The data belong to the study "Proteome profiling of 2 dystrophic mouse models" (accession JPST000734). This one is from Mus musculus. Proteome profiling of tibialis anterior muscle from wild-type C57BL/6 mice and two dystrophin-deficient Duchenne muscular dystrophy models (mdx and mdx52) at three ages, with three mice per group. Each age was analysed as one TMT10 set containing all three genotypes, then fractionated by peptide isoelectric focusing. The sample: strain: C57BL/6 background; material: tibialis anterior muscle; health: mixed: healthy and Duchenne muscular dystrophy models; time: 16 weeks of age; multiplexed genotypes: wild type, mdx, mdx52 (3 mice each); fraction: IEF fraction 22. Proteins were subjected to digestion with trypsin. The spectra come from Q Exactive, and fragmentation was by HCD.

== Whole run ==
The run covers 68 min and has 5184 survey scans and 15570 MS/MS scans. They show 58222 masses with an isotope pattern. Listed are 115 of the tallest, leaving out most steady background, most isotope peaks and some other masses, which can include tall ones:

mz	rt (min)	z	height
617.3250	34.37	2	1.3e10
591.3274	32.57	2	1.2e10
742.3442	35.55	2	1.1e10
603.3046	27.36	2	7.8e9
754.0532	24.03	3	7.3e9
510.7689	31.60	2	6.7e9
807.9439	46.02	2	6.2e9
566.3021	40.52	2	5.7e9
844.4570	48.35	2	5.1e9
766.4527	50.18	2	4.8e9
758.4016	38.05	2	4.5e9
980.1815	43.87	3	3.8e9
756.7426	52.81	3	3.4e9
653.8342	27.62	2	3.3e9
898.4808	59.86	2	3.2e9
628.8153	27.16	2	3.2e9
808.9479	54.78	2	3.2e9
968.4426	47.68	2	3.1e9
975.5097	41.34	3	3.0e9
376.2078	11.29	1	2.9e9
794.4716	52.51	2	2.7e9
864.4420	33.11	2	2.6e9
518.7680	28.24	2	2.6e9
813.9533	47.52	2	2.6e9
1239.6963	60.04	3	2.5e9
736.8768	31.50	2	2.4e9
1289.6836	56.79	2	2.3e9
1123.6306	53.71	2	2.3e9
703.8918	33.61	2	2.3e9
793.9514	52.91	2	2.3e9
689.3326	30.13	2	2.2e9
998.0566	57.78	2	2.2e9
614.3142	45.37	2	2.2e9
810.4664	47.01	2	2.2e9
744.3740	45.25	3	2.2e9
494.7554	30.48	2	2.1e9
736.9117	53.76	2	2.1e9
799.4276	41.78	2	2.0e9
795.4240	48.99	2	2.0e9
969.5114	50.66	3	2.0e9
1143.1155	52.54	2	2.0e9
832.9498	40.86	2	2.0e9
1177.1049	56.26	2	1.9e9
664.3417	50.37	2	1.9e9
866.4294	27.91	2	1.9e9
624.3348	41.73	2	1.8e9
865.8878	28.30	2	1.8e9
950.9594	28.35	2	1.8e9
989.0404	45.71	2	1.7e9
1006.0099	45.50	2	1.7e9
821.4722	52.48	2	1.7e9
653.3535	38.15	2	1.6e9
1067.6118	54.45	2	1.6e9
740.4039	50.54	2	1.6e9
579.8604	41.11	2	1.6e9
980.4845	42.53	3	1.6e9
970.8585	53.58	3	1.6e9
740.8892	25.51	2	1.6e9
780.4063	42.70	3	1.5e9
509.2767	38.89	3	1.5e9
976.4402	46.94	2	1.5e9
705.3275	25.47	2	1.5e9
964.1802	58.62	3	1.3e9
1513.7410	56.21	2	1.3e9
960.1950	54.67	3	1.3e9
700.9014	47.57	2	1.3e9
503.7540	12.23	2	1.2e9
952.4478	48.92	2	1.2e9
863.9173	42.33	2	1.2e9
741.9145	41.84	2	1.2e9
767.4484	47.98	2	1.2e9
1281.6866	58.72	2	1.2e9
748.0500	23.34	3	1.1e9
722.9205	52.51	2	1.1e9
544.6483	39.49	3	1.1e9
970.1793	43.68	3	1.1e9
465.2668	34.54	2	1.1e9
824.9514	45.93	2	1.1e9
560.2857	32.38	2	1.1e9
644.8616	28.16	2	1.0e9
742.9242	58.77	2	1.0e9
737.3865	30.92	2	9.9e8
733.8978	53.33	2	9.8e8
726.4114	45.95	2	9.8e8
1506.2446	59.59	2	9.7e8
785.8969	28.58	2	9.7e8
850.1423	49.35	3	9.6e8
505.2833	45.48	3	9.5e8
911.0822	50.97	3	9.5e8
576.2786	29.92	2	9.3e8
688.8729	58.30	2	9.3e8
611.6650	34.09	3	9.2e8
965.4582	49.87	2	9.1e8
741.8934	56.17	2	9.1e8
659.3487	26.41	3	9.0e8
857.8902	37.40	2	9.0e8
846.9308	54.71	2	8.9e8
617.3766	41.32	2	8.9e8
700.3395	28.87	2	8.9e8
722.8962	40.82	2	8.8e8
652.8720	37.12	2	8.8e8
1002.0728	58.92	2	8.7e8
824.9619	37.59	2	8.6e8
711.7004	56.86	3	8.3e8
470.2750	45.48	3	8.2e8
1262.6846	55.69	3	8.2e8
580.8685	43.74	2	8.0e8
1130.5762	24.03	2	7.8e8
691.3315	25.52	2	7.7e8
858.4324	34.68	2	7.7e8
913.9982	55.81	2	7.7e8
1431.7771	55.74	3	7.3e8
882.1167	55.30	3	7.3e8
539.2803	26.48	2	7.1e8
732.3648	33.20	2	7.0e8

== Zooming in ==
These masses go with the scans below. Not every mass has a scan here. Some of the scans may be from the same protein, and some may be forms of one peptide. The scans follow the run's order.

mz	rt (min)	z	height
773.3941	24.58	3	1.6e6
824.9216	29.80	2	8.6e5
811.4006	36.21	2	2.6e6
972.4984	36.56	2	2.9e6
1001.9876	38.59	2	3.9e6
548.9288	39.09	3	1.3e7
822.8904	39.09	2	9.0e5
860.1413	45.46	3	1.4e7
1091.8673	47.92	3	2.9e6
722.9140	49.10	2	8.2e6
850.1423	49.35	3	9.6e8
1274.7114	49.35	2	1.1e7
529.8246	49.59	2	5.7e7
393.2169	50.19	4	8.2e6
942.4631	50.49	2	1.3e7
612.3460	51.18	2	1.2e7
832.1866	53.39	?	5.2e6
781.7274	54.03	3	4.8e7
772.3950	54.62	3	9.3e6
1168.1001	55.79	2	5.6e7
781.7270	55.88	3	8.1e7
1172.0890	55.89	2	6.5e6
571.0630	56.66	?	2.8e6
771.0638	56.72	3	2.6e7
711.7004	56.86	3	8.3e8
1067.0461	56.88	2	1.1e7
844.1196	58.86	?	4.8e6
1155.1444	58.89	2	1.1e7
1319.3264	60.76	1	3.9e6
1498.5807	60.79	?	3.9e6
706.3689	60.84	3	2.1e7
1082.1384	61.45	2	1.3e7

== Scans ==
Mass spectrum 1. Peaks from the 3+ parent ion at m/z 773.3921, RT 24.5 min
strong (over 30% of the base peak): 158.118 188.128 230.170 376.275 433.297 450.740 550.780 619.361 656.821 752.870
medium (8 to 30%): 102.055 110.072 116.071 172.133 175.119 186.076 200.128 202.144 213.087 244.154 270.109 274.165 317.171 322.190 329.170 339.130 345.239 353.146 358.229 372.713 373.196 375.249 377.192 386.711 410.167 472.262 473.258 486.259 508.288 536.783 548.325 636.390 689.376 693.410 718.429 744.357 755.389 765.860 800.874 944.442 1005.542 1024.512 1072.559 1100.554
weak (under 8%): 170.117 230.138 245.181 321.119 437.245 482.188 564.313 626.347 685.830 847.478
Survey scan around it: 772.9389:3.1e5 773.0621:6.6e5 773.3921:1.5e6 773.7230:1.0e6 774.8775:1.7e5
Top candidate: none found

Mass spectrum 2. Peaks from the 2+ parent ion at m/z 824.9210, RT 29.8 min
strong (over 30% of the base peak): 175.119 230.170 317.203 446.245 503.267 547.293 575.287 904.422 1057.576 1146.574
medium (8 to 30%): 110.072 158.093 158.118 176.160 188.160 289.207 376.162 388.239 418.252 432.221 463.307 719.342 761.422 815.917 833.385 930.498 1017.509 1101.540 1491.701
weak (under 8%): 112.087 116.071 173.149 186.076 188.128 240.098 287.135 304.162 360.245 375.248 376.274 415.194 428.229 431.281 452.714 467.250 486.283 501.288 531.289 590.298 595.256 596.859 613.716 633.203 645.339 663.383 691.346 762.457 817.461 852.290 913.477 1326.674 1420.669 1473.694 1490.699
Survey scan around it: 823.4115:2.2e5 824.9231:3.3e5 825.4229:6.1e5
Top candidate: [+229.1629]-SADSENALTVQER
Probability correct: 99%
Peak assignments:
175.119 y_1+
304.162 y_2+
432.221 y_3+
531.289 y_4+
930.498 y_8+
1146.574 y_10+
317.203 b_1+
388.239 b_2+
503.267 b_3+
590.298 b_4+
719.342 b_5+
833.385 b_6+
904.422 b_7+
1017.509 b_8+
158.093 y_1-NH3+
287.135 y_2-NH3+
415.194 y_3-NH3+
913.477 y_8-NH3+
289.207 a_1+
360.245 a_2+
691.346 a_5+
815.917 prec-H2O++
112.087 imm. R-NH3
230.170 tag ion

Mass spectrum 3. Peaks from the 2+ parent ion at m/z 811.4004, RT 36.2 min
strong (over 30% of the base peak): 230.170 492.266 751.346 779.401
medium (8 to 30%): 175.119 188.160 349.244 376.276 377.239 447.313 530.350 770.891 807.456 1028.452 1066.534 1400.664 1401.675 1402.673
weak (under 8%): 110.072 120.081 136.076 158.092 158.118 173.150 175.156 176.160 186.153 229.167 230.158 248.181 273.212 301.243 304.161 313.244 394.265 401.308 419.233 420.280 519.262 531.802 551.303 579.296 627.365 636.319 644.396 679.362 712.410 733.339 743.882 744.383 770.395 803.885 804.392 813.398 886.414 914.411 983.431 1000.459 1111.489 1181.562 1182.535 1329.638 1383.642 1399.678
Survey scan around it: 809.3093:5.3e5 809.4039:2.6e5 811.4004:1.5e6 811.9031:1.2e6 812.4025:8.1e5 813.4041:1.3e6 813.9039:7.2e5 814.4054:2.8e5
Top candidate: [+229.1629]-FDSGDYNM[+15.9949]AK[+229.1629]
Probability correct: 99%
Peak assignments:
376.276 y_1+
447.313 y_2+
377.239 b_1+
492.266 b_2+
579.296 b_3+
636.319 b_4+
751.346 b_5+
914.411 b_6+
1028.452 b_7+
530.350 y_3-CH4SO+
644.396 y_4-CH4SO+
807.456 y_5-CH4SO+
1066.534 y_8-CH4SO+
1181.562 y_9-CH4SO+
733.339 b_5-H2O+
1111.489 b_8-CH4SO+
349.244 a_1+
551.303 a_3+
886.414 a_6+
1000.459 a_7+
779.401 prec-CH4SO++
120.081 imm. F
136.076 imm. Y
230.170 tag ion

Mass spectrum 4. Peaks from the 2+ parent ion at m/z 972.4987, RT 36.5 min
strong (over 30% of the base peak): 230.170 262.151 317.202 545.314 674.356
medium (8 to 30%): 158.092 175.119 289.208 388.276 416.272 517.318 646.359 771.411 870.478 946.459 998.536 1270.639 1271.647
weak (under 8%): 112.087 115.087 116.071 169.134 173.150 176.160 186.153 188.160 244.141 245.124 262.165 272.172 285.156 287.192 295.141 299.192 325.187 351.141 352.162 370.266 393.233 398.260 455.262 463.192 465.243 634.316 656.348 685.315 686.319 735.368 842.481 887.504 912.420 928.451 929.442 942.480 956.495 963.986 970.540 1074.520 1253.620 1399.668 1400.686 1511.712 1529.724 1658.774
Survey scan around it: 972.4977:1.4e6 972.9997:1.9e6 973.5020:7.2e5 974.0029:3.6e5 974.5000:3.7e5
Top candidate: [+229.1629]-SVEEPVQPGGTGLSDSR
Probability correct: 99%
Peak assignments:
175.119 y_1+
262.151 y_2+
634.316 y_6+
735.368 y_7+
946.459 y_10+
1074.520 y_11+
1270.639 y_13+
317.202 b_1+
416.272 b_2+
545.314 b_3+
674.356 b_4+
771.411 b_5+
870.478 b_6+
998.536 b_7+
158.092 y_1-NH3+
244.141 y_2-H2O+
245.124 y_2-NH3+
928.451 y_10-H2O+
1253.620 y_13-NH3+
398.260 b_2-H2O+
656.348 b_4-H2O+
289.208 a_1+
388.276 a_2+
517.318 a_3+
646.359 a_4+
842.481 a_6+
970.540 a_7+
963.986 prec-NH3++
325.187 internal PVQ
112.087 imm. R-NH3
230.170 tag ion
1271.647 y_13+ isotope

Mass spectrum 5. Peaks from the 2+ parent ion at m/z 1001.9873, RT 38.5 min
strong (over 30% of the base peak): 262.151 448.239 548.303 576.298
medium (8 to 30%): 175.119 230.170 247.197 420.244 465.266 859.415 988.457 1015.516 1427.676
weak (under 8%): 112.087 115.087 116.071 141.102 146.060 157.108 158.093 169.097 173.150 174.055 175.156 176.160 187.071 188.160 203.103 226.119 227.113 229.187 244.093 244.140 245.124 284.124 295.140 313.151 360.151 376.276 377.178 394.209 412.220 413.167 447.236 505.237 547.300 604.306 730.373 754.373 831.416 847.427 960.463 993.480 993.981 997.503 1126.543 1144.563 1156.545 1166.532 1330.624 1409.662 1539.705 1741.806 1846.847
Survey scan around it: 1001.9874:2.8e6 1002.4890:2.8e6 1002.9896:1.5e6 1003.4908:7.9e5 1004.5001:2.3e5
Top candidate: [+229.1629]-W[+31.9898]QPGEEPAGSVVQDSR
Probability correct: 90%
Peak assignments:
175.119 y_1+
262.151 y_2+
377.178 y_3+
505.237 y_4+
604.306 y_5+
847.427 y_8+
1015.516 y_10+
1144.563 y_11+
1330.624 y_13+
1427.676 y_14+
448.239 b_1+
576.298 b_2+
730.373 b_4+
859.415 b_5+
988.457 b_6+
1156.545 b_8+
157.108 y_1-H2O+
158.093 y_1-NH3+
244.140 y_2-H2O+
245.124 y_2-NH3+
360.151 y_3-NH3+
997.503 y_10-H2O+
1126.543 y_11-H2O+
1409.662 y_14-H2O+
420.244 a_1+
548.303 a_2+
831.416 a_5+
960.463 a_6+
993.480 prec-NH3++
141.102 internal PA-CO
169.097 internal PA
187.071 internal GE
226.119 internal QP
244.093 internal QD
284.124 internal PGE
313.151 internal PAGS
412.220 internal PAGSV
413.167 internal PGEE
112.087 imm. R-NH3
230.170 tag ion
993.981 prec-NH3++ isotope

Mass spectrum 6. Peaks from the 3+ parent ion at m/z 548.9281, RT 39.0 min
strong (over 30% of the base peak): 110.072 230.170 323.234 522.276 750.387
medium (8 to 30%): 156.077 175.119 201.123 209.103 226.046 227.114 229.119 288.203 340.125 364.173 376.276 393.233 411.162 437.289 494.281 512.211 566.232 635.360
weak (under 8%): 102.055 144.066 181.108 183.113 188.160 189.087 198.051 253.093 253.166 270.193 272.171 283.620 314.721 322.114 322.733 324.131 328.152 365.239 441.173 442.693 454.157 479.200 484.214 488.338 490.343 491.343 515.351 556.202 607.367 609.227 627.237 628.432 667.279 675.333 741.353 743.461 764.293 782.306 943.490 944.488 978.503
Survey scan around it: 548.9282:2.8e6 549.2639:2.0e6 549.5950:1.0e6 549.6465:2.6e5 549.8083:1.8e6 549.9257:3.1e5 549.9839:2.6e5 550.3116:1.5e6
Top candidate: [+229.1629]-YEIDLDTSDHAH
Probability correct: 99%
Peak assignments:
156.077 y_1+
227.114 y_2+
364.173 y_3+
479.200 y_4+
566.232 y_5+
283.620 y_5++
667.279 y_6+
782.306 y_7+
393.233 b_1+
522.276 b_2+
635.360 b_3+
750.387 b_4+
978.503 b_6+
209.103 y_2-H2O+
764.293 y_7-H2O+
365.239 a_1+
494.281 a_2+
607.367 a_3+
189.087 internal TS
201.123 internal ID-CO
229.119 internal ID
253.093 internal DH
322.114 internal SDH-H2O
324.131 internal DHA
340.125 internal SDH
411.162 internal SDHA
441.173 internal TSDH
102.055 imm. E
110.072 imm. H
230.170 tag ion

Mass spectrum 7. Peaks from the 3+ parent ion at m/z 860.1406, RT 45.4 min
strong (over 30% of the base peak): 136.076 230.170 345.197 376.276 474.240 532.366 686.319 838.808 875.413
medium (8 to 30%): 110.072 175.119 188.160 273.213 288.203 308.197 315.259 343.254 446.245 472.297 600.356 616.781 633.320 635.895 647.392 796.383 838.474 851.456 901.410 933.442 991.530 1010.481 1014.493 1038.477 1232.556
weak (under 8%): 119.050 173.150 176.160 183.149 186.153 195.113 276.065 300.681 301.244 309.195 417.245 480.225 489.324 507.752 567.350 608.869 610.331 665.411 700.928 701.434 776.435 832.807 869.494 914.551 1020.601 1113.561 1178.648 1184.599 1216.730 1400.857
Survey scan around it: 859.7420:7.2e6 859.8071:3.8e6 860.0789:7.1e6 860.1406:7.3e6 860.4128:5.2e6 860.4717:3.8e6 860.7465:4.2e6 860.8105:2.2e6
Top candidate: [+229.1629]-DEPDTNLVALM[+15.9949]K[+229.1629]EDGVK[+229.1629] with an M+1 precursor
Probability correct: 99%
Peak assignments:
376.276 y_1+
532.366 y_3+
647.392 y_4+
776.435 y_5+
567.350 y_6++
345.197 b_1+
474.240 b_2+
686.319 b_4+
901.410 b_6+
1014.493 b_7+
1113.561 b_8+
1184.599 b_9+
1216.730 y_7-CH4SO+
1400.857 y_9-CH4SO+
446.245 a_2+
838.474 prec-CH4SO+++
230.170 tag ion
838.808 prec-CH4SO+++ isotope

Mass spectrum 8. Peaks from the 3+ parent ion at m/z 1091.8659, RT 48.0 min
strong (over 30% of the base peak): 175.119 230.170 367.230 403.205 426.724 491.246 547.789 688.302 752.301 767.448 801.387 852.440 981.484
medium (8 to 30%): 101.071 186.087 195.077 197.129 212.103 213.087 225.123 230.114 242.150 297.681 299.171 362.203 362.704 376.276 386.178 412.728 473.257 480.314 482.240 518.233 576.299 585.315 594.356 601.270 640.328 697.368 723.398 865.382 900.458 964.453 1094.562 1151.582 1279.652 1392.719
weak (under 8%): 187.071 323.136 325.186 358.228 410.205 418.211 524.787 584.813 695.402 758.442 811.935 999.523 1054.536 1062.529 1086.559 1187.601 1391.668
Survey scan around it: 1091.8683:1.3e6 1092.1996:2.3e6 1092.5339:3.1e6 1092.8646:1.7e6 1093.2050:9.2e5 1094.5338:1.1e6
Top candidate: [+229.1629]-HLNEEELGQLQTQASDTSVVLSM[+15.9949]DNNR
Probability correct: 99%
Peak assignments:
175.119 y_1+
403.205 y_3+
518.233 y_4+
752.301 y_6+
865.382 y_7+
964.453 y_8+
367.230 b_1+
480.314 b_2+
594.356 b_3+
297.681 b_3++
723.398 b_4+
362.203 b_4++
852.440 b_5+
426.724 b_5++
981.484 b_6+
491.246 b_6++
1094.562 b_7+
547.789 b_7++
1151.582 b_8+
576.299 b_8++
1279.652 b_9+
640.328 b_9++
1062.529 b_17++
386.178 y_3-NH3+
601.270 y_5-CH4SO+
688.302 y_6-CH4SO+
801.387 y_7-CH4SO+
900.458 y_8-CH4SO+
999.523 y_9-CH4SO+
1086.559 y_10-CH4SO+
1187.601 y_11-CH4SO+
418.211 b_5-NH3++
482.240 b_6-H2O++
695.402 a_4+
186.087 internal GQ
212.103 internal QT-H2O
230.114 internal QT
242.150 internal QL
299.171 internal LGQ
101.071 imm. Q
230.170 tag ion

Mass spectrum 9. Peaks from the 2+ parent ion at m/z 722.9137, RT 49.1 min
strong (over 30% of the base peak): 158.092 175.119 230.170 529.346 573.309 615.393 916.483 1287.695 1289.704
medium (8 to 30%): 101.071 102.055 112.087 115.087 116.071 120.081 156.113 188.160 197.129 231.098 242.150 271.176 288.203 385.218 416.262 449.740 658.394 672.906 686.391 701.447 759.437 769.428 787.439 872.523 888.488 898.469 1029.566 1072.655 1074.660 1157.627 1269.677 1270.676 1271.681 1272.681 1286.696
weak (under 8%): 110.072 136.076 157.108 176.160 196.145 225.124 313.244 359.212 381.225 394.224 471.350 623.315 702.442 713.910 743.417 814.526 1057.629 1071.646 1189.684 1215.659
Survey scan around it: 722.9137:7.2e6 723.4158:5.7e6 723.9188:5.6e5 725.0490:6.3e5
Top candidate: [+229.1629]-DK[+100.0160]LTELQLR
Probability correct: 90%
Peak assignments:
175.119 y_1+
288.203 y_2+
416.262 y_3+
529.346 y_4+
658.394 y_5+
759.437 y_6+
872.523 y_7+
573.309 b_2+
686.391 b_3+
787.439 b_4+
394.224 b_4++
916.483 b_5+
1029.566 b_6+
1157.627 b_7+
157.108 y_1-H2O+
158.092 y_1-NH3+
271.176 y_2-NH3+
769.428 b_4-H2O+
385.218 b_4-H2O++
898.469 b_5-H2O+
449.740 b_5-H2O++
888.488 a_5+
713.910 prec-H2O++
231.098 internal TE
242.150 internal LQ
101.071 imm. Q
102.055 imm. E
112.087 imm. R-NH3
230.170 tag ion

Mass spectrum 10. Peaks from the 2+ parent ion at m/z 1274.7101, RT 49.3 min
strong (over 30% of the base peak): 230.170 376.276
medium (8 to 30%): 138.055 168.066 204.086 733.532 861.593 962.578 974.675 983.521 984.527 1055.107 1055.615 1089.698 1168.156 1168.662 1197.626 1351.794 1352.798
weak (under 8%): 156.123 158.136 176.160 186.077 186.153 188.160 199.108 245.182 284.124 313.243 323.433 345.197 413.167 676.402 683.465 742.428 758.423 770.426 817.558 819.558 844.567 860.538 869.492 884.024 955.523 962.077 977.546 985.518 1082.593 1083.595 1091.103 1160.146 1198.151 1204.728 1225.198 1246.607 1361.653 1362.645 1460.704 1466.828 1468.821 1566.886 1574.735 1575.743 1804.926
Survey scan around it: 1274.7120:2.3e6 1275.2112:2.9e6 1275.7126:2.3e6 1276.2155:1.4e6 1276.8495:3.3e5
Top candidate: [+229.1629]-IPEGEK[+100.0160]VDFDDIQK[+229.1629]K[+229.1629]
Probability correct: 90%
Peak assignments:
376.276 y_1+
733.532 y_2+
861.593 y_3+
974.675 y_4+
1089.698 y_5+
1204.728 y_6+
1351.794 y_7+
676.402 y_7++
1466.828 y_8+
983.521 b_6+
1082.593 b_7+
1197.626 b_8+
1574.735 b_11+
844.567 y_3-NH3+
955.523 a_6+
284.124 internal PEG
413.167 internal PEGE
230.170 tag ion
1083.595 b_7+ isotope
1352.798 y_7+ isotope
1575.743 b_11+ isotope

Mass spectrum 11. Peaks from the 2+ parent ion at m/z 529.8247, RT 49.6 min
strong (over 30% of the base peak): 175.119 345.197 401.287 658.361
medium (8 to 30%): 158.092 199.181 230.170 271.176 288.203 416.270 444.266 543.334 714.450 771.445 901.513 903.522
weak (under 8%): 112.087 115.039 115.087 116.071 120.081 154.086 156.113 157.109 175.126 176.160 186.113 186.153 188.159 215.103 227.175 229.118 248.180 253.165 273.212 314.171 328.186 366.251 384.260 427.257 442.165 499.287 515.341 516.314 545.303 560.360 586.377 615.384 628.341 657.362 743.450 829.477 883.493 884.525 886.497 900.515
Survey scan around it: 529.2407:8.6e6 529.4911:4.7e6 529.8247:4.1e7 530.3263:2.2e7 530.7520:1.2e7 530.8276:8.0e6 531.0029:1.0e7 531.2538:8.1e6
Top candidate: [+229.1629]-DVVDLIR
Probability correct: 95%
Peak assignments:
175.119 y_1+
288.203 y_2+
401.287 y_3+
516.314 y_4+
615.384 y_5+
714.450 y_6+
345.197 b_1+
444.266 b_2+
543.334 b_3+
658.361 b_4+
771.445 b_5+
884.525 b_6+
157.109 y_1-H2O+
158.092 y_1-NH3+
271.176 y_2-NH3+
384.260 y_3-NH3+
499.287 y_4-NH3+
416.270 a_2+
515.341 a_3+
743.450 a_5+
199.181 internal LI-CO
215.103 internal VD
227.175 internal LI
229.118 internal DL
314.171 internal VVD
328.186 internal VDL
427.257 internal VVDL
112.087 imm. R-NH3
230.170 tag ion

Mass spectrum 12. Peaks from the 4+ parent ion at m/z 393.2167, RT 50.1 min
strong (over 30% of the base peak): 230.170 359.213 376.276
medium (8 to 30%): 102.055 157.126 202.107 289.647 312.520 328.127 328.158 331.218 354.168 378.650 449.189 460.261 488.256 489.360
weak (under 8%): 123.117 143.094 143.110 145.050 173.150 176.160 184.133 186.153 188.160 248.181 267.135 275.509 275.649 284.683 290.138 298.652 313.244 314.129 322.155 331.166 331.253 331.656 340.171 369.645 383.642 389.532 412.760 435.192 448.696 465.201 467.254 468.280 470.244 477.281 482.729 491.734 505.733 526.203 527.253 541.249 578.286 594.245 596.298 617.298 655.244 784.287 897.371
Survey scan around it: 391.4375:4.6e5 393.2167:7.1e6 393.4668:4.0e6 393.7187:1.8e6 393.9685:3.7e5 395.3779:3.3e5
Top candidate: [+229.1629]-EEEELIALK[+229.1629] plus a calcium ion in place of two protons (+37.947 Da), site not determined
Probability correct: 90%
Peak assignments:
376.276 y_1+
489.360 y_2+
359.213 b_1+
488.256 b_2+
655.244 b_3+
784.287 b_4+
897.371 b_5+
470.244 b_2-H2O+
331.218 a_1+
460.261 a_2+
102.055 imm. E
230.170 tag ion

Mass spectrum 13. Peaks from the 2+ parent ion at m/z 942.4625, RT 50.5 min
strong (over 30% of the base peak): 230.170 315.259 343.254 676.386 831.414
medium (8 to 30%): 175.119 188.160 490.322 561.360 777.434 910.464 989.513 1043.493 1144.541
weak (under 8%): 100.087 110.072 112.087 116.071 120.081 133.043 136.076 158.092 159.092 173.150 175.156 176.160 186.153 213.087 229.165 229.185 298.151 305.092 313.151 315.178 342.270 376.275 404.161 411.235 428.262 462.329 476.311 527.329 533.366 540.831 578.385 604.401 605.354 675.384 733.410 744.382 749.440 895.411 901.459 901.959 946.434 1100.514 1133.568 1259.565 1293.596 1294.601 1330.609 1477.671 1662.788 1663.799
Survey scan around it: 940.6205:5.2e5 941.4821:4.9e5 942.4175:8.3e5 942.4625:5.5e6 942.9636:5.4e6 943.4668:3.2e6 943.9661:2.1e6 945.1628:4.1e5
Top candidate: [+229.1629]-IFAN[+0.9840]TPDSGC[+57.0215]VLGM[+15.9949]R
Probability correct: 99%
Peak assignments:
175.119 y_1+
895.411 y_8+
343.254 b_1+
490.322 b_2+
561.360 b_3+
676.386 b_4+
777.434 b_5+
989.513 b_7+
1133.568 b_9+
1293.596 b_10+
158.092 y_1-NH3+
315.178 y_3-CH4SO+
428.262 y_4-CH4SO+
527.329 y_5-CH4SO+
744.382 y_7-CH4SO+
831.414 y_8-CH4SO+
946.434 y_9-CH4SO+
1043.493 y_10-CH4SO+
1144.541 y_11-CH4SO+
1259.565 y_12-CH4SO+
1330.609 y_13-CH4SO+
1477.671 y_14-CH4SO+
315.259 a_1+
462.329 a_2+
533.366 a_3+
749.440 a_5+
910.464 prec-CH4SO++
213.087 internal PD
305.092 internal SGC[+57.0215]
404.161 internal SGC[+57.0215]V
112.087 imm. R-NH3
120.081 imm. F
133.043 imm. C(cam)
230.170 tag ion
1294.601 b_10+ isotope

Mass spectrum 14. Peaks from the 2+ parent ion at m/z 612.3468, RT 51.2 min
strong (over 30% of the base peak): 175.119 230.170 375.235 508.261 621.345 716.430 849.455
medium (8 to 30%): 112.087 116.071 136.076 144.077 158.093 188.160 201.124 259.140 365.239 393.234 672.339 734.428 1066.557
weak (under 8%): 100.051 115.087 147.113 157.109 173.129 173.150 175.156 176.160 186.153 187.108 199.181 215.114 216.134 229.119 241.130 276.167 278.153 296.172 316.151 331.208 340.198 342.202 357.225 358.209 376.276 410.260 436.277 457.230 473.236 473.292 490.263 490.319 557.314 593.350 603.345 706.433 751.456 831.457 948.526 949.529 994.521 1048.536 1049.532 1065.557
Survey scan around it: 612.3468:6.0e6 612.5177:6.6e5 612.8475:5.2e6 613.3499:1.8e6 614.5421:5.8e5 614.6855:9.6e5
Top candidate: [+229.1629]-YDLLDVTR
Probability correct: 99%
Peak assignments:
175.119 y_1+
276.167 y_2+
375.235 y_3+
490.263 y_4+
603.345 y_5+
716.430 y_6+
831.457 y_7+
393.234 b_1+
508.261 b_2+
621.345 b_3+
734.428 b_4+
849.455 b_5+
948.526 b_6+
157.109 y_1-H2O+
158.093 y_1-NH3+
259.140 y_2-NH3+
357.225 y_3-H2O+
358.209 y_3-NH3+
473.236 y_4-NH3+
365.239 a_1+
593.350 a_3+
706.433 a_4+
173.129 internal VT-CO
201.124 internal VT
229.119 internal DL
316.151 internal DVT
342.202 internal DLL
457.230 internal DLLD
112.087 imm. R-NH3
136.076 imm. Y
230.170 tag ion
949.529 b_6+ isotope

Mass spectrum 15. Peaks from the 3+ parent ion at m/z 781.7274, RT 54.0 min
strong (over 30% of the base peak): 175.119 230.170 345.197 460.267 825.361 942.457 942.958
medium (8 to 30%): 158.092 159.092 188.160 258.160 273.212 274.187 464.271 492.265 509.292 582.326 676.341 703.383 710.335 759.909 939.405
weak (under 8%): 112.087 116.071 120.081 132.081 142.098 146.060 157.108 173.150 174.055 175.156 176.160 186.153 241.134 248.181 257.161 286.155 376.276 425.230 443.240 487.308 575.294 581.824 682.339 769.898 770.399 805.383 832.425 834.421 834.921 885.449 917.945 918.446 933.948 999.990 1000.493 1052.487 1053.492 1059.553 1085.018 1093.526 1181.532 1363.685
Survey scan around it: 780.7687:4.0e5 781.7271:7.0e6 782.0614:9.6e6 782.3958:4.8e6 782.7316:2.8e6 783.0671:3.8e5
Top candidate: [+229.1629]-DFW[+31.9898]DNLEK[+229.1629]ETDWVR
Probability correct: 90%
Peak assignments:
175.119 y_1+
274.187 y_2+
460.267 y_3+
575.294 y_4+
676.341 y_5+
805.383 y_6+
581.824 y_7++
759.909 y_10++
999.990 y_13++
345.197 b_1+
492.265 b_2+
710.335 b_3+
825.361 b_4+
939.405 b_5+
1052.487 b_6+
1181.532 b_7+
769.898 b_8++
834.421 b_9++
942.457 b_11++
157.108 y_1-H2O+
158.092 y_1-NH3+
257.161 y_2-NH3+
443.240 y_3-NH3+
917.945 y_12-NH3++
933.948 b_11-NH3++
464.271 a_2+
682.339 a_3+
258.160 internal WV-CO
286.155 internal WV
487.308 internal EK[+229.1629]
703.383 internal K[+229.1629]ETD
112.087 imm. R-NH3
120.081 imm. F
159.092 imm. W
230.170 tag ion
582.326 y_7++ isotope
770.399 b_8++ isotope
834.921 b_9++ isotope
918.446 y_12-NH3++ isotope
942.958 b_11++ isotope
1000.493 y_13++ isotope
1053.492 b_6+ isotope

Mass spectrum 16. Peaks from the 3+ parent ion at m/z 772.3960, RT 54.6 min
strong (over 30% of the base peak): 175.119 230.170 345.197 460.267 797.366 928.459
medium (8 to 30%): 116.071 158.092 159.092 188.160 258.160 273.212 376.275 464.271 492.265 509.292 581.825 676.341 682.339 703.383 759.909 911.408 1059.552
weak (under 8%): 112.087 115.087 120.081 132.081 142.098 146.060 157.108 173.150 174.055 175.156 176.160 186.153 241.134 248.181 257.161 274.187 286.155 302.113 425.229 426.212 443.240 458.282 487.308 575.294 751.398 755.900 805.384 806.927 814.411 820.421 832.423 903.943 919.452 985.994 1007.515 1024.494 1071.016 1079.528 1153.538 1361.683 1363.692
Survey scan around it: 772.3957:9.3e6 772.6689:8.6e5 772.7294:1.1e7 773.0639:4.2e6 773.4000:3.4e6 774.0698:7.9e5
Against scan 15, this peptide measures about 27.99 Da lighter. Shared peaks include that scan's y_1+, y_2+, y_3+, y_4+, y_5+, y_6+, y_7++ and y_10++. Shifted by that mass: scan 15's b_3+ to 682.339, b_4+ to 797.366, b_5+ to 911.408, b_6+ to 1024.494, b_7+ to 1153.538.
Top candidate: [+229.1629]-DFW[+3.9949]DNLEK[+229.1629]ETDWVR
Probability correct: 90%
Peak assignments:
175.119 y_1+
274.187 y_2+
460.267 y_3+
575.294 y_4+
676.341 y_5+
805.384 y_6+
581.825 y_7++
759.909 y_10++
985.994 y_13++
345.197 b_1+
492.265 b_2+
682.339 b_3+
797.366 b_4+
911.408 b_5+
1024.494 b_6+
1153.538 b_7+
755.900 b_8++
820.421 b_9++
928.459 b_11++
157.108 y_1-H2O+
158.092 y_1-NH3+
257.161 y_2-NH3+
443.240 y_3-NH3+
751.398 y_10-NH3++
903.943 y_12-NH3++
919.452 b_11-H2O++
464.271 a_2+
258.160 internal WV-CO
286.155 internal WV
302.113 internal DW
487.308 internal EK[+229.1629]
703.383 internal K[+229.1629]ETD
112.087 imm. R-NH3
120.081 imm. F
159.092 imm. W
230.170 tag ion

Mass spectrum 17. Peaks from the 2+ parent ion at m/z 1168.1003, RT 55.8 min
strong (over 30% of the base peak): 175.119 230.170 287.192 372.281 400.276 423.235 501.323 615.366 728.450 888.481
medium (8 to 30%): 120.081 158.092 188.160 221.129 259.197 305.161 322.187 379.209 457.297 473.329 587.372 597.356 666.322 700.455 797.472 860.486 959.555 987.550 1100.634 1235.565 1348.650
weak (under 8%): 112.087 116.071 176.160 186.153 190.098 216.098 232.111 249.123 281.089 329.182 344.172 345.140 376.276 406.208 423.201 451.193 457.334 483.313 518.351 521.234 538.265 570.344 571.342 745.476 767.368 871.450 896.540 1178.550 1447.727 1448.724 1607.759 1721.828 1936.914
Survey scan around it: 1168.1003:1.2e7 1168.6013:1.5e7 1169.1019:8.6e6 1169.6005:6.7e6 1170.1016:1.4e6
Top candidate: [+229.1629]-GITNLC[+57.0215]VIGGD[-18.0106]GSLTGADTFR
Probability correct: 70%
Other contenders: [+229.1629]-GITNLC[+57.0215]VIGGDGS[-18.0106]LTGADTFR [15%]
The peaks do not settle the modification site.
Peak assignments for the leading candidate:
175.119 y_1+
322.187 y_2+
423.235 y_3+
538.265 y_4+
666.322 y_6+
767.368 y_7+
1178.550 y_12+
1235.565 y_13+
1348.650 y_14+
1447.727 y_15+
1607.759 y_16+
287.192 b_1+
400.276 b_2+
501.323 b_3+
615.366 b_4+
728.450 b_5+
888.481 b_6+
987.550 b_7+
1100.634 b_8+
158.092 y_1-NH3+
305.161 y_2-NH3+
406.208 y_3-NH3+
521.234 y_4-NH3+
483.313 b_3-H2O+
597.356 b_4-H2O+
871.450 b_6-NH3+
259.197 a_1+
372.281 a_2+
473.329 a_3+
587.372 a_4+
700.455 a_5+
860.486 a_6+
959.555 a_7+
216.098 internal TN
221.129 internal TF-CO
249.123 internal TF
329.182 internal ITN
345.140 internal TGAD
112.087 imm. R-NH3
120.081 imm. F
230.170 tag ion
1448.724 y_15+ isotope

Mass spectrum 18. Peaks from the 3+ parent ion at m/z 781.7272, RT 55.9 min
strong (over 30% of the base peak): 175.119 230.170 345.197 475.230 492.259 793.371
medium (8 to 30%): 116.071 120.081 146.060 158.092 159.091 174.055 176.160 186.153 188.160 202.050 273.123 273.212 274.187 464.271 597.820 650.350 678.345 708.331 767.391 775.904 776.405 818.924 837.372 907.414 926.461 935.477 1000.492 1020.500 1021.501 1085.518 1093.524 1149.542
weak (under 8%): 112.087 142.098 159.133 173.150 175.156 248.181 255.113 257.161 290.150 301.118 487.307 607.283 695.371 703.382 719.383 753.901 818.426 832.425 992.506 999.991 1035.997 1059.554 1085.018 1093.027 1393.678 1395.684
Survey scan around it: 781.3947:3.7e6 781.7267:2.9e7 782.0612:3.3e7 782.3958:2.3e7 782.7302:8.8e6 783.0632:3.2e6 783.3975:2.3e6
Same precursor as scan 15, but 2 min later. A modification may sit on another residue here, which would move the fragments between the two sites. The peaks in common include scan 15's b_1+, y_1+, y_2+ and y_13++.
Top candidate: [+229.1629]-DFWDNLEK[+229.1629]ETDW[+31.9898]VR
Probability correct: 90%
Peak assignments:
175.119 y_1+
274.187 y_2+
607.283 y_4+
708.331 y_5+
837.372 y_6+
597.820 y_7++
775.904 y_10++
999.991 y_13++
345.197 b_1+
678.345 b_3+
793.371 b_4+
907.414 b_5+
1020.500 b_6+
1149.542 b_7+
753.901 b_8++
818.426 b_9++
926.461 b_11++
158.092 y_1-NH3+
257.161 y_2-NH3+
475.230 y_3-NH3+
767.391 y_10-NH3++
464.271 a_2+
650.350 a_3+
992.506 a_6+
487.307 internal EK[+229.1629]
703.382 internal K[+229.1629]ETD
112.087 imm. R-NH3
120.081 imm. F
159.091 imm. W
230.170 tag ion
776.405 y_10++ isotope
818.924 b_9++ isotope
1000.492 y_13++ isotope
1021.501 b_6+ isotope

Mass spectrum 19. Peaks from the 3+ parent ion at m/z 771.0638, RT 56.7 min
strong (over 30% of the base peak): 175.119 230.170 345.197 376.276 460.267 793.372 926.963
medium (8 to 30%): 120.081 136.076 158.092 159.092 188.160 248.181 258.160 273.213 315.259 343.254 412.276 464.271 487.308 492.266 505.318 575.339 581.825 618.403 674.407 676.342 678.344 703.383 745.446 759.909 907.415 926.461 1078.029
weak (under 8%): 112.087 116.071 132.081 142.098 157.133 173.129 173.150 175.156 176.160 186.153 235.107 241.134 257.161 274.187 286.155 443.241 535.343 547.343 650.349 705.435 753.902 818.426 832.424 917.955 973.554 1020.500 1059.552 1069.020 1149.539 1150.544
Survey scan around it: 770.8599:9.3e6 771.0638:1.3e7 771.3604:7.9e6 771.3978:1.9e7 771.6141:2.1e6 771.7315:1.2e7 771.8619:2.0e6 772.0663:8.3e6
Relative to scan 16, this peptide measures about 4.00 Da lighter. Recurring here: scan 16's b_1+, b_2+, y_1+, y_2+, y_3+, y_5+, y_7++ and y_10++. Shifted by that mass: that scan's b_3+ to 678.344, b_4+ to 793.372, b_5+ to 907.415, b_6+ to 1020.500, b_7+ to 1149.539.
Top candidate: [+229.1629]-DFWDNLEK[+229.1629]ETDWVR
Probability correct: 99%
Peak assignments:
175.119 y_1+
274.187 y_2+
460.267 y_3+
676.342 y_5+
581.825 y_7++
759.909 y_10++
345.197 b_1+
492.266 b_2+
678.344 b_3+
793.372 b_4+
907.415 b_5+
1020.500 b_6+
1149.539 b_7+
753.902 b_8++
818.426 b_9++
926.461 b_11++
158.092 y_1-NH3+
257.161 y_2-NH3+
443.241 y_3-NH3+
917.955 b_11-NH3++
464.271 a_2+
650.349 a_3+
258.160 internal WV-CO
286.155 internal WV
487.308 internal EK[+229.1629]
703.383 internal K[+229.1629]ETD
112.087 imm. R-NH3
120.081 imm. F
159.092 imm. W
230.170 tag ion
926.963 b_11++ isotope
1150.544 b_7+ isotope

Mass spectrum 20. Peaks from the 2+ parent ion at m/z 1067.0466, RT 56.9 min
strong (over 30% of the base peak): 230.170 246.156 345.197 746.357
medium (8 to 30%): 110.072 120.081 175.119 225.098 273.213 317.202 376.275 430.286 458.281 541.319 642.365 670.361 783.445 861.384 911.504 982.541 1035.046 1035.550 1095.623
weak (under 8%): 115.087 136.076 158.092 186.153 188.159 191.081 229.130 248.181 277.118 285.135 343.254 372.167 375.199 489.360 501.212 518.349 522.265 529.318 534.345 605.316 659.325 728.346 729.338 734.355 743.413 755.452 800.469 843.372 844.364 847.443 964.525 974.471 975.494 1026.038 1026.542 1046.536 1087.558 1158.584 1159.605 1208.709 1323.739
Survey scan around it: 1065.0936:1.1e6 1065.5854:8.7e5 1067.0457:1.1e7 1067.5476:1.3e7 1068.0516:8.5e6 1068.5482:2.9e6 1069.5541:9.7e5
Top candidate: [+229.1629]-DLM[+15.9949]ELQALIDSHFEAR
Probability correct: 99%
Peak assignments:
175.119 y_1+
246.156 y_2+
375.199 y_3+
522.265 y_4+
659.325 y_5+
746.357 y_6+
861.384 y_7+
974.471 y_8+
1087.558 y_9+
1158.584 y_10+
345.197 b_1+
458.281 b_2+
605.316 b_3+
734.355 b_4+
847.443 b_5+
975.494 b_6+
1046.536 b_7+
158.092 y_1-NH3+
229.130 y_2-NH3+
728.346 y_6-H2O+
843.372 y_7-H2O+
844.364 y_7-NH3+
541.319 b_3-CH4SO+
670.361 b_4-CH4SO+
783.445 b_5-CH4SO+
911.504 b_6-CH4SO+
982.541 b_7-CH4SO+
1095.623 b_8-CH4SO+
1208.709 b_9-CH4SO+
1323.739 b_10-CH4SO+
317.202 a_1+
430.286 a_2+
1035.046 prec-CH4SO++
225.098 internal SH
277.118 internal FE
285.135 internal HF
372.167 internal SHF
501.212 internal SHFE
110.072 imm. H
120.081 imm. F
230.170 tag ion
1035.550 prec-CH4SO++ isotope

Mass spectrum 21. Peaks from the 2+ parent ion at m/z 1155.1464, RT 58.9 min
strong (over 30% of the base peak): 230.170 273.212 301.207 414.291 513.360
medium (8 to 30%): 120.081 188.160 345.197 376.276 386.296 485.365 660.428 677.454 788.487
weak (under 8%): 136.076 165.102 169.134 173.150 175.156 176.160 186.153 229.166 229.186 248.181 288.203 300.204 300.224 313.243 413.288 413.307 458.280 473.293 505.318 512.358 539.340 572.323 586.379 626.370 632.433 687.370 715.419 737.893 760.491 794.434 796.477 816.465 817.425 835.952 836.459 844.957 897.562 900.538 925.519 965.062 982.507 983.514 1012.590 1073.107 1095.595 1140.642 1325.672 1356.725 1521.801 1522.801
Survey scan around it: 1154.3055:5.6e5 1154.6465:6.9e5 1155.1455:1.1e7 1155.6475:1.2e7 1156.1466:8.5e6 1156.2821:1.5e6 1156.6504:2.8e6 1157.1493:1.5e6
Top candidate: [+229.1629]-ALVFQPVTELK[+229.1629]DQTDF
Probability correct: 99%
Peak assignments:
982.507 y_6+
1095.595 y_7+
1325.672 y_9+
1521.801 y_11+
301.207 b_1+
414.291 b_2+
513.360 b_3+
660.428 b_4+
788.487 b_5+
900.538 b_12++
273.212 a_1+
386.296 a_2+
485.365 a_3+
632.433 a_4+
760.491 a_5+
473.293 internal K[+229.1629]D
586.379 internal LK[+229.1629]D
715.419 internal ELK[+229.1629]D
897.562 internal PVTELK[+229.1629]
120.081 imm. F
230.170 tag ion
1522.801 y_11+ isotope

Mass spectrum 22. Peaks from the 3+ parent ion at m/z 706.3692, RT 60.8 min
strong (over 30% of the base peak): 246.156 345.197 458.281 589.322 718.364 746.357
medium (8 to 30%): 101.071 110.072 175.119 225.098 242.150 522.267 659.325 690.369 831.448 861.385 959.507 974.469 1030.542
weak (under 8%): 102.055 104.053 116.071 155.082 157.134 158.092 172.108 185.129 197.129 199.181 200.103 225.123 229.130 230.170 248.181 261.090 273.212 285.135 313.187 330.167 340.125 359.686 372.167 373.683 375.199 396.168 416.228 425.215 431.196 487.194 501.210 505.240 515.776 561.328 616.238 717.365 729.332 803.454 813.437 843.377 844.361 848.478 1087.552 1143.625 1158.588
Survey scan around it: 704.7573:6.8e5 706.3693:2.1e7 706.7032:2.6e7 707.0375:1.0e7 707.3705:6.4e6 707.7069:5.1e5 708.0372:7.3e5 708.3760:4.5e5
Against scan 20, the neutral mass is about 15.99 Da lighter. Recurring here: scan 20's y_3+, y_4+, y_5+, y_6+, y_7+, y_8+, y_9+ and y_10+. Moved by the same mass: that scan's b_3+ to 589.322, b_4+ to 718.364, b_5+ to 831.448, b_6+ to 959.507, b_7+ to 1030.542.
Top candidate: [+229.1629]-DLMELQALIDSHFEAR
Probability correct: 99%
Peak assignments:
175.119 y_1+
246.156 y_2+
375.199 y_3+
522.267 y_4+
659.325 y_5+
330.167 y_5++
746.357 y_6+
373.683 y_6++
861.385 y_7+
431.196 y_7++
974.469 y_8+
1087.552 y_9+
1158.588 y_10+
345.197 b_1+
458.281 b_2+
589.322 b_3+
718.364 b_4+
831.448 b_5+
959.507 b_6+
1030.542 b_7+
1143.625 b_8+
158.092 y_1-NH3+
229.130 y_2-NH3+
505.240 y_4-NH3+
729.332 y_6-NH3+
843.377 y_7-H2O+
844.361 y_7-NH3+
813.437 b_5-H2O+
561.328 a_3+
690.369 a_4+
803.454 a_5+
157.134 internal AL-CO
172.108 internal QA-CO
185.129 internal AL
200.103 internal QA
225.098 internal SH
242.150 internal LQ
261.090 internal ME
285.135 internal HF
313.187 internal LQA
340.125 internal DSH
372.167 internal SHF
487.194 internal DSHF
501.210 internal SHFE
101.071 imm. Q
102.055 imm. E
104.053 imm. M
110.072 imm. H
230.170 tag ion

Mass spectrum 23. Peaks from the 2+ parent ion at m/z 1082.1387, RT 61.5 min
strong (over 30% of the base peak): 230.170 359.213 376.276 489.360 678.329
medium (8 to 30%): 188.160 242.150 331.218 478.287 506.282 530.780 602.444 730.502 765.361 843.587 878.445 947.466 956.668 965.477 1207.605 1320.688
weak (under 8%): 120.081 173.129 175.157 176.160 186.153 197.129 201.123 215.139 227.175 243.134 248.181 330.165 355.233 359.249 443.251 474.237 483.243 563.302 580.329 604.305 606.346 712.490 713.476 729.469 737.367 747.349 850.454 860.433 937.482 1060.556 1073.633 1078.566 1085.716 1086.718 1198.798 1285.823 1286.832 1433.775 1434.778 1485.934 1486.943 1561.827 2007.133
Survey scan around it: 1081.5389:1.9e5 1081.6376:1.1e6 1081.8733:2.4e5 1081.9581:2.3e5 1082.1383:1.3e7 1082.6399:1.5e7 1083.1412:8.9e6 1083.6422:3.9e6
Top candidate: [+229.1629]-EFGDSLSLEILQIIK[+229.1629]
Probability correct: 99%
Peak assignments:
376.276 y_1+
489.360 y_2+
602.444 y_3+
730.502 y_4+
843.587 y_5+
956.668 y_6+
1085.716 y_7+
1198.798 y_8+
1285.823 y_9+
1485.934 y_11+
359.213 b_1+
506.282 b_2+
563.302 b_3+
678.329 b_4+
765.361 b_5+
878.445 b_6+
965.477 b_7+
1078.566 b_8+
1207.605 b_9+
1320.688 b_10+
1433.775 b_11+
1561.827 b_12+
359.249 y_1-NH3+
712.490 y_4-H2O+
713.476 y_4-NH3+
747.349 b_5-H2O+
860.433 b_6-H2O+
947.466 b_7-H2O+
1060.556 b_8-H2O+
331.218 a_1+
478.287 a_2+
737.367 a_5+
850.454 a_6+
937.482 a_7+
1073.633 prec-NH3++
173.129 internal SL-CO
201.123 internal SL
215.139 internal LE-CO
227.175 internal IL
242.150 internal LQ
243.134 internal LE
330.165 internal SLE
355.233 internal ILQ
443.251 internal LSLE
120.081 imm. F
230.170 tag ion
1286.832 y_9+ isotope
1434.778 b_11+ isotope
1486.943 y_11+ isotope

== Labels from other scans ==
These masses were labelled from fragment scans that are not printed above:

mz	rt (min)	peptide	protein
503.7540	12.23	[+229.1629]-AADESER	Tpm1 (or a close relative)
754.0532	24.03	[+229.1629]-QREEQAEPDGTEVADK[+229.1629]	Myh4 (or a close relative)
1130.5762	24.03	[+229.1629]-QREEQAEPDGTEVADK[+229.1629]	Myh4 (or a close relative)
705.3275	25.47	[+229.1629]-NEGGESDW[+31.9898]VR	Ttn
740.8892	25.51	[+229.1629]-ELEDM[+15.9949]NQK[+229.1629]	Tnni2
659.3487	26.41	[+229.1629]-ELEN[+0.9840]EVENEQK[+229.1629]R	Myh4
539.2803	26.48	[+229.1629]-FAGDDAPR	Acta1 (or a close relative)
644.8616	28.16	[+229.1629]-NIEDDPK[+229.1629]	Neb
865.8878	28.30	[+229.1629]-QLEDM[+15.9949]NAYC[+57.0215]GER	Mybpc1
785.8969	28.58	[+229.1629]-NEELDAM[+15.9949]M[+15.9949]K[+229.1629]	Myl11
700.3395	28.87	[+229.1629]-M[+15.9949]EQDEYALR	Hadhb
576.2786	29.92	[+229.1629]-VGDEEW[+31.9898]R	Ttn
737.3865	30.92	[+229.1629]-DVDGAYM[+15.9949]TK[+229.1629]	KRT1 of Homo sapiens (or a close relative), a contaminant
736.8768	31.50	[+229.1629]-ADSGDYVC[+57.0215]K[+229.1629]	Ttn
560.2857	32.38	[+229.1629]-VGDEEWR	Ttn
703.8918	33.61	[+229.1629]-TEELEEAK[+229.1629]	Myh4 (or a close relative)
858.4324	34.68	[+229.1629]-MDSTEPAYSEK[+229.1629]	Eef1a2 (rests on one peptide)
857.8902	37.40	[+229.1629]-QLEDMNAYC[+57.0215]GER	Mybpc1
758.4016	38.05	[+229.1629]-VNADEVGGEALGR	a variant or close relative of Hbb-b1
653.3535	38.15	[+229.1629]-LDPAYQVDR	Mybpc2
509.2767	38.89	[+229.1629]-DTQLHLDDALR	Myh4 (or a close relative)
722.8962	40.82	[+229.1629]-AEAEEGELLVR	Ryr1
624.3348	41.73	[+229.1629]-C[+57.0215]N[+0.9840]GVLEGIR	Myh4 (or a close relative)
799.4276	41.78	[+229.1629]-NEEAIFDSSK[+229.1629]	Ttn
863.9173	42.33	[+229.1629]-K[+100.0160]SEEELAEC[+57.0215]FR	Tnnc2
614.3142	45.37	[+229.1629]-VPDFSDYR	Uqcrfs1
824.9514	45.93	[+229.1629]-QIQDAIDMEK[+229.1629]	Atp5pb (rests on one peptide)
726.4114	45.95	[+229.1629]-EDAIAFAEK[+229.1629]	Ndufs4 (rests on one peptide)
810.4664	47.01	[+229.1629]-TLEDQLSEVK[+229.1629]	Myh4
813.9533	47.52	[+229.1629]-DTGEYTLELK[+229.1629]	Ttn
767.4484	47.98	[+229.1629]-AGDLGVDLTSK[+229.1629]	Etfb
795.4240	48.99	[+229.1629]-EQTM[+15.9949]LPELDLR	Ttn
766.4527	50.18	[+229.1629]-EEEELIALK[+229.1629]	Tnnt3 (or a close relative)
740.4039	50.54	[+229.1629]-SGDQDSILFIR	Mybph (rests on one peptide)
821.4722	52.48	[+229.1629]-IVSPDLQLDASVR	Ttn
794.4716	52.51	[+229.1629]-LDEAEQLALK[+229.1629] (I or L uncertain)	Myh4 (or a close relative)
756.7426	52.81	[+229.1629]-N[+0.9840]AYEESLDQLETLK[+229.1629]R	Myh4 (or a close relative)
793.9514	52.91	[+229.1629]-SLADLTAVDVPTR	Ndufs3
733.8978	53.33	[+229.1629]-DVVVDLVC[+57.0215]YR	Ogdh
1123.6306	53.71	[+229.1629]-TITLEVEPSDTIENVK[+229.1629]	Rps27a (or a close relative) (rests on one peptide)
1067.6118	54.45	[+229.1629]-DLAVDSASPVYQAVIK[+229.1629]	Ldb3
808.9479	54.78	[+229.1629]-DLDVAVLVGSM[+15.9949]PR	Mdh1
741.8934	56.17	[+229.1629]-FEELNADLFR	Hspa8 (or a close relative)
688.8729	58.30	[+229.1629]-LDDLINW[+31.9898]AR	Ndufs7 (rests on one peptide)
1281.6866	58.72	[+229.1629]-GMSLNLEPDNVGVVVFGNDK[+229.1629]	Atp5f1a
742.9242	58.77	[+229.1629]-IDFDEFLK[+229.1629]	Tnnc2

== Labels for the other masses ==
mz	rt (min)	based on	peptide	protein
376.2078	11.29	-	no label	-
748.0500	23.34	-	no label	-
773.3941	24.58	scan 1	no label	-
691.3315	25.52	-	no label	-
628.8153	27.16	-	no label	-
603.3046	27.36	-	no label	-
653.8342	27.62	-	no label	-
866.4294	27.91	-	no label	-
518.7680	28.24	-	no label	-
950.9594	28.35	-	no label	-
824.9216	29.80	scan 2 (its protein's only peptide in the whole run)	[+229.1629]-SADSENALTVQER	Map3k3 (rests on one peptide)
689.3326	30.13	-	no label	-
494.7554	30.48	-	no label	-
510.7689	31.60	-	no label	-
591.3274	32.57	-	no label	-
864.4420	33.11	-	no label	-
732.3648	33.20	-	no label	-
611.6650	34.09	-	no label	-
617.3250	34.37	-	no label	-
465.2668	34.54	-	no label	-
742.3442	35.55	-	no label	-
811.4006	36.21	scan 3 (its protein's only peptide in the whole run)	[+229.1629]-FDSGDYNM[+15.9949]AK[+229.1629]	Arpp19 (or a close relative) (rests on one peptide)
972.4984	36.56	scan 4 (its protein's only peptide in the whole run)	[+229.1629]-SVEEPVQPGGTGLSDSR	Klc2 (rests on one peptide)
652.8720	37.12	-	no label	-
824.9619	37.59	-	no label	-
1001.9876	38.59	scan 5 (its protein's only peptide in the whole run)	[+229.1629]-W[+31.9898]QPGEEPAGSVVQDSR	Uchl5 (rests on one peptide)
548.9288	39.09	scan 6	[+229.1629]-YEIDLDTSDHAH	Pfkm
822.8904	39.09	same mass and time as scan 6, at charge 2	[+229.1629]-YEIDLDTSDHAH	Pfkm
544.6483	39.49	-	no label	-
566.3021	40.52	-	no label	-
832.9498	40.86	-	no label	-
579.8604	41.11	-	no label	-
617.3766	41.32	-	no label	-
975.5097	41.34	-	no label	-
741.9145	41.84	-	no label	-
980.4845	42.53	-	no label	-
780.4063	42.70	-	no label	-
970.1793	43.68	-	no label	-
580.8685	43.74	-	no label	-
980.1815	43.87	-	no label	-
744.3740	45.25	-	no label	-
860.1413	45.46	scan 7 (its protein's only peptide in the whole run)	[+229.1629]-DEPDTNLVALM[+15.9949]K[+229.1629]EDGVK[+229.1629] with an M+1 precursor	Ahsa1 (rests on one peptide)
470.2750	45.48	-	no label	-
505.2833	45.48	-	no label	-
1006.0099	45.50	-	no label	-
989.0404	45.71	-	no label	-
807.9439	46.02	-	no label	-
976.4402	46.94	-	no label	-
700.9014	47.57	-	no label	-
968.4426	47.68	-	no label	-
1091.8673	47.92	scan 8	[+229.1629]-HLNEEELGQLQTQASDTSVVLSM[+15.9949]DNNR	-
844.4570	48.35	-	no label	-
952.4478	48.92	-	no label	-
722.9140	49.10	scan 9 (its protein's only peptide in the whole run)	[+229.1629]-DK[+100.0160]LTELQLR	Tmed4 (rests on one peptide)
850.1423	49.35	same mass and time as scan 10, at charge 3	[+229.1629]-IPEGEK[+100.0160]VDFDDIQK[+229.1629]K[+229.1629]	Tnnt3
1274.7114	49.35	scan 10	[+229.1629]-IPEGEK[+100.0160]VDFDDIQK[+229.1629]K[+229.1629]	Tnnt3
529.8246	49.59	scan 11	[+229.1629]-DVVDLIR	Hk2 (or a close relative)
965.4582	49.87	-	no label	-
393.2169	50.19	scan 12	[+229.1629]-EEEELIALK[+229.1629] with a calcium ion in place of two protons (+37.947 Da); the site is not settled	Tnnt3 (or a close relative)
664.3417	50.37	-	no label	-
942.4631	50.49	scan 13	[+229.1629]-IFAN[+0.9840]TPDSGC[+57.0215]VLGM[+15.9949]R	Pfkm
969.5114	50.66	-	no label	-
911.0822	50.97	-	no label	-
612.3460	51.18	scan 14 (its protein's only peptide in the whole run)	[+229.1629]-YDLLDVTR	Naglu (rests on one peptide)
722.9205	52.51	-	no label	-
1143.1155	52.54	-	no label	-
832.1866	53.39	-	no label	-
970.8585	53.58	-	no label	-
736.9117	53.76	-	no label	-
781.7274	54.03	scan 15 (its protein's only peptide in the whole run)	[+229.1629]-DFW[+31.9898]DNLEK[+229.1629]ETDWVR	Apoa1 (rests on one peptide)
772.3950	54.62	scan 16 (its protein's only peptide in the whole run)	[+229.1629]-DFW[+3.9949]DNLEK[+229.1629]ETDWVR	Apoa1 (rests on one peptide)
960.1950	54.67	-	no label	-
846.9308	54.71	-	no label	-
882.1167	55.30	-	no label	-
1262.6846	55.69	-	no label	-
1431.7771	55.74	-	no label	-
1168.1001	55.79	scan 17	[+229.1629]-GITNLC[+57.0215]VIGGD[-18.0106]GSLTGADTFR (site uncertain)	Pfkm
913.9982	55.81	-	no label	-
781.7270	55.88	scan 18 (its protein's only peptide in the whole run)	[+229.1629]-DFWDNLEK[+229.1629]ETDW[+31.9898]VR	Apoa1 (rests on one peptide)
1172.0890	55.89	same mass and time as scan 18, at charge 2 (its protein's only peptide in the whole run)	[+229.1629]-DFWDNLEK[+229.1629]ETDW[+31.9898]VR	Apoa1 (rests on one peptide)
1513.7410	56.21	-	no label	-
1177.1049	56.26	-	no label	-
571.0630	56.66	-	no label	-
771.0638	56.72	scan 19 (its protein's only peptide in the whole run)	[+229.1629]-DFWDNLEK[+229.1629]ETDWVR	Apoa1 (rests on one peptide)
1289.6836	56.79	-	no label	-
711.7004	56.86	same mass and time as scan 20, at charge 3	[+229.1629]-DLM[+15.9949]ELQALIDSHFEAR	Tnnt3
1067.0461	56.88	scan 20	[+229.1629]-DLM[+15.9949]ELQALIDSHFEAR	Tnnt3
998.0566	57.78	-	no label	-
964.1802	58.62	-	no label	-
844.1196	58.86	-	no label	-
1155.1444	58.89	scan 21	[+229.1629]-ALVFQPVTELK[+229.1629]DQTDF	Pfkm
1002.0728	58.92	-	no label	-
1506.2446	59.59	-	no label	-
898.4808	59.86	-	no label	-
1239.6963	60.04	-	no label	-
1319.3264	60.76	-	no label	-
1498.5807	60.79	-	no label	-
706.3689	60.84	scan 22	[+229.1629]-DLMELQALIDSHFEAR	Tnnt3
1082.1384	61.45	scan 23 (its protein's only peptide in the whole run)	[+229.1629]-EFGDSLSLEILQIIK[+229.1629]	Srp68 (rests on one peptide)

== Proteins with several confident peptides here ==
- Scans 6, 13, 17 and 21: 4 peptides of ATP-dependent 6-phosphofructokinase, muscle type (Pfkm, P47857). These scans cover residues 109-129, 700-714, 717-732 and 755-766 of its 780 residues.
- Scans 10, 12, 20 and 22: 3 peptides of Troponin T, fast skeletal muscle (Tnnt3, Q9QZ47). These scans cover residues 62-76, 81-96 and 99-107 of its 272 residues. 1 of the peptides could also come from a close relative.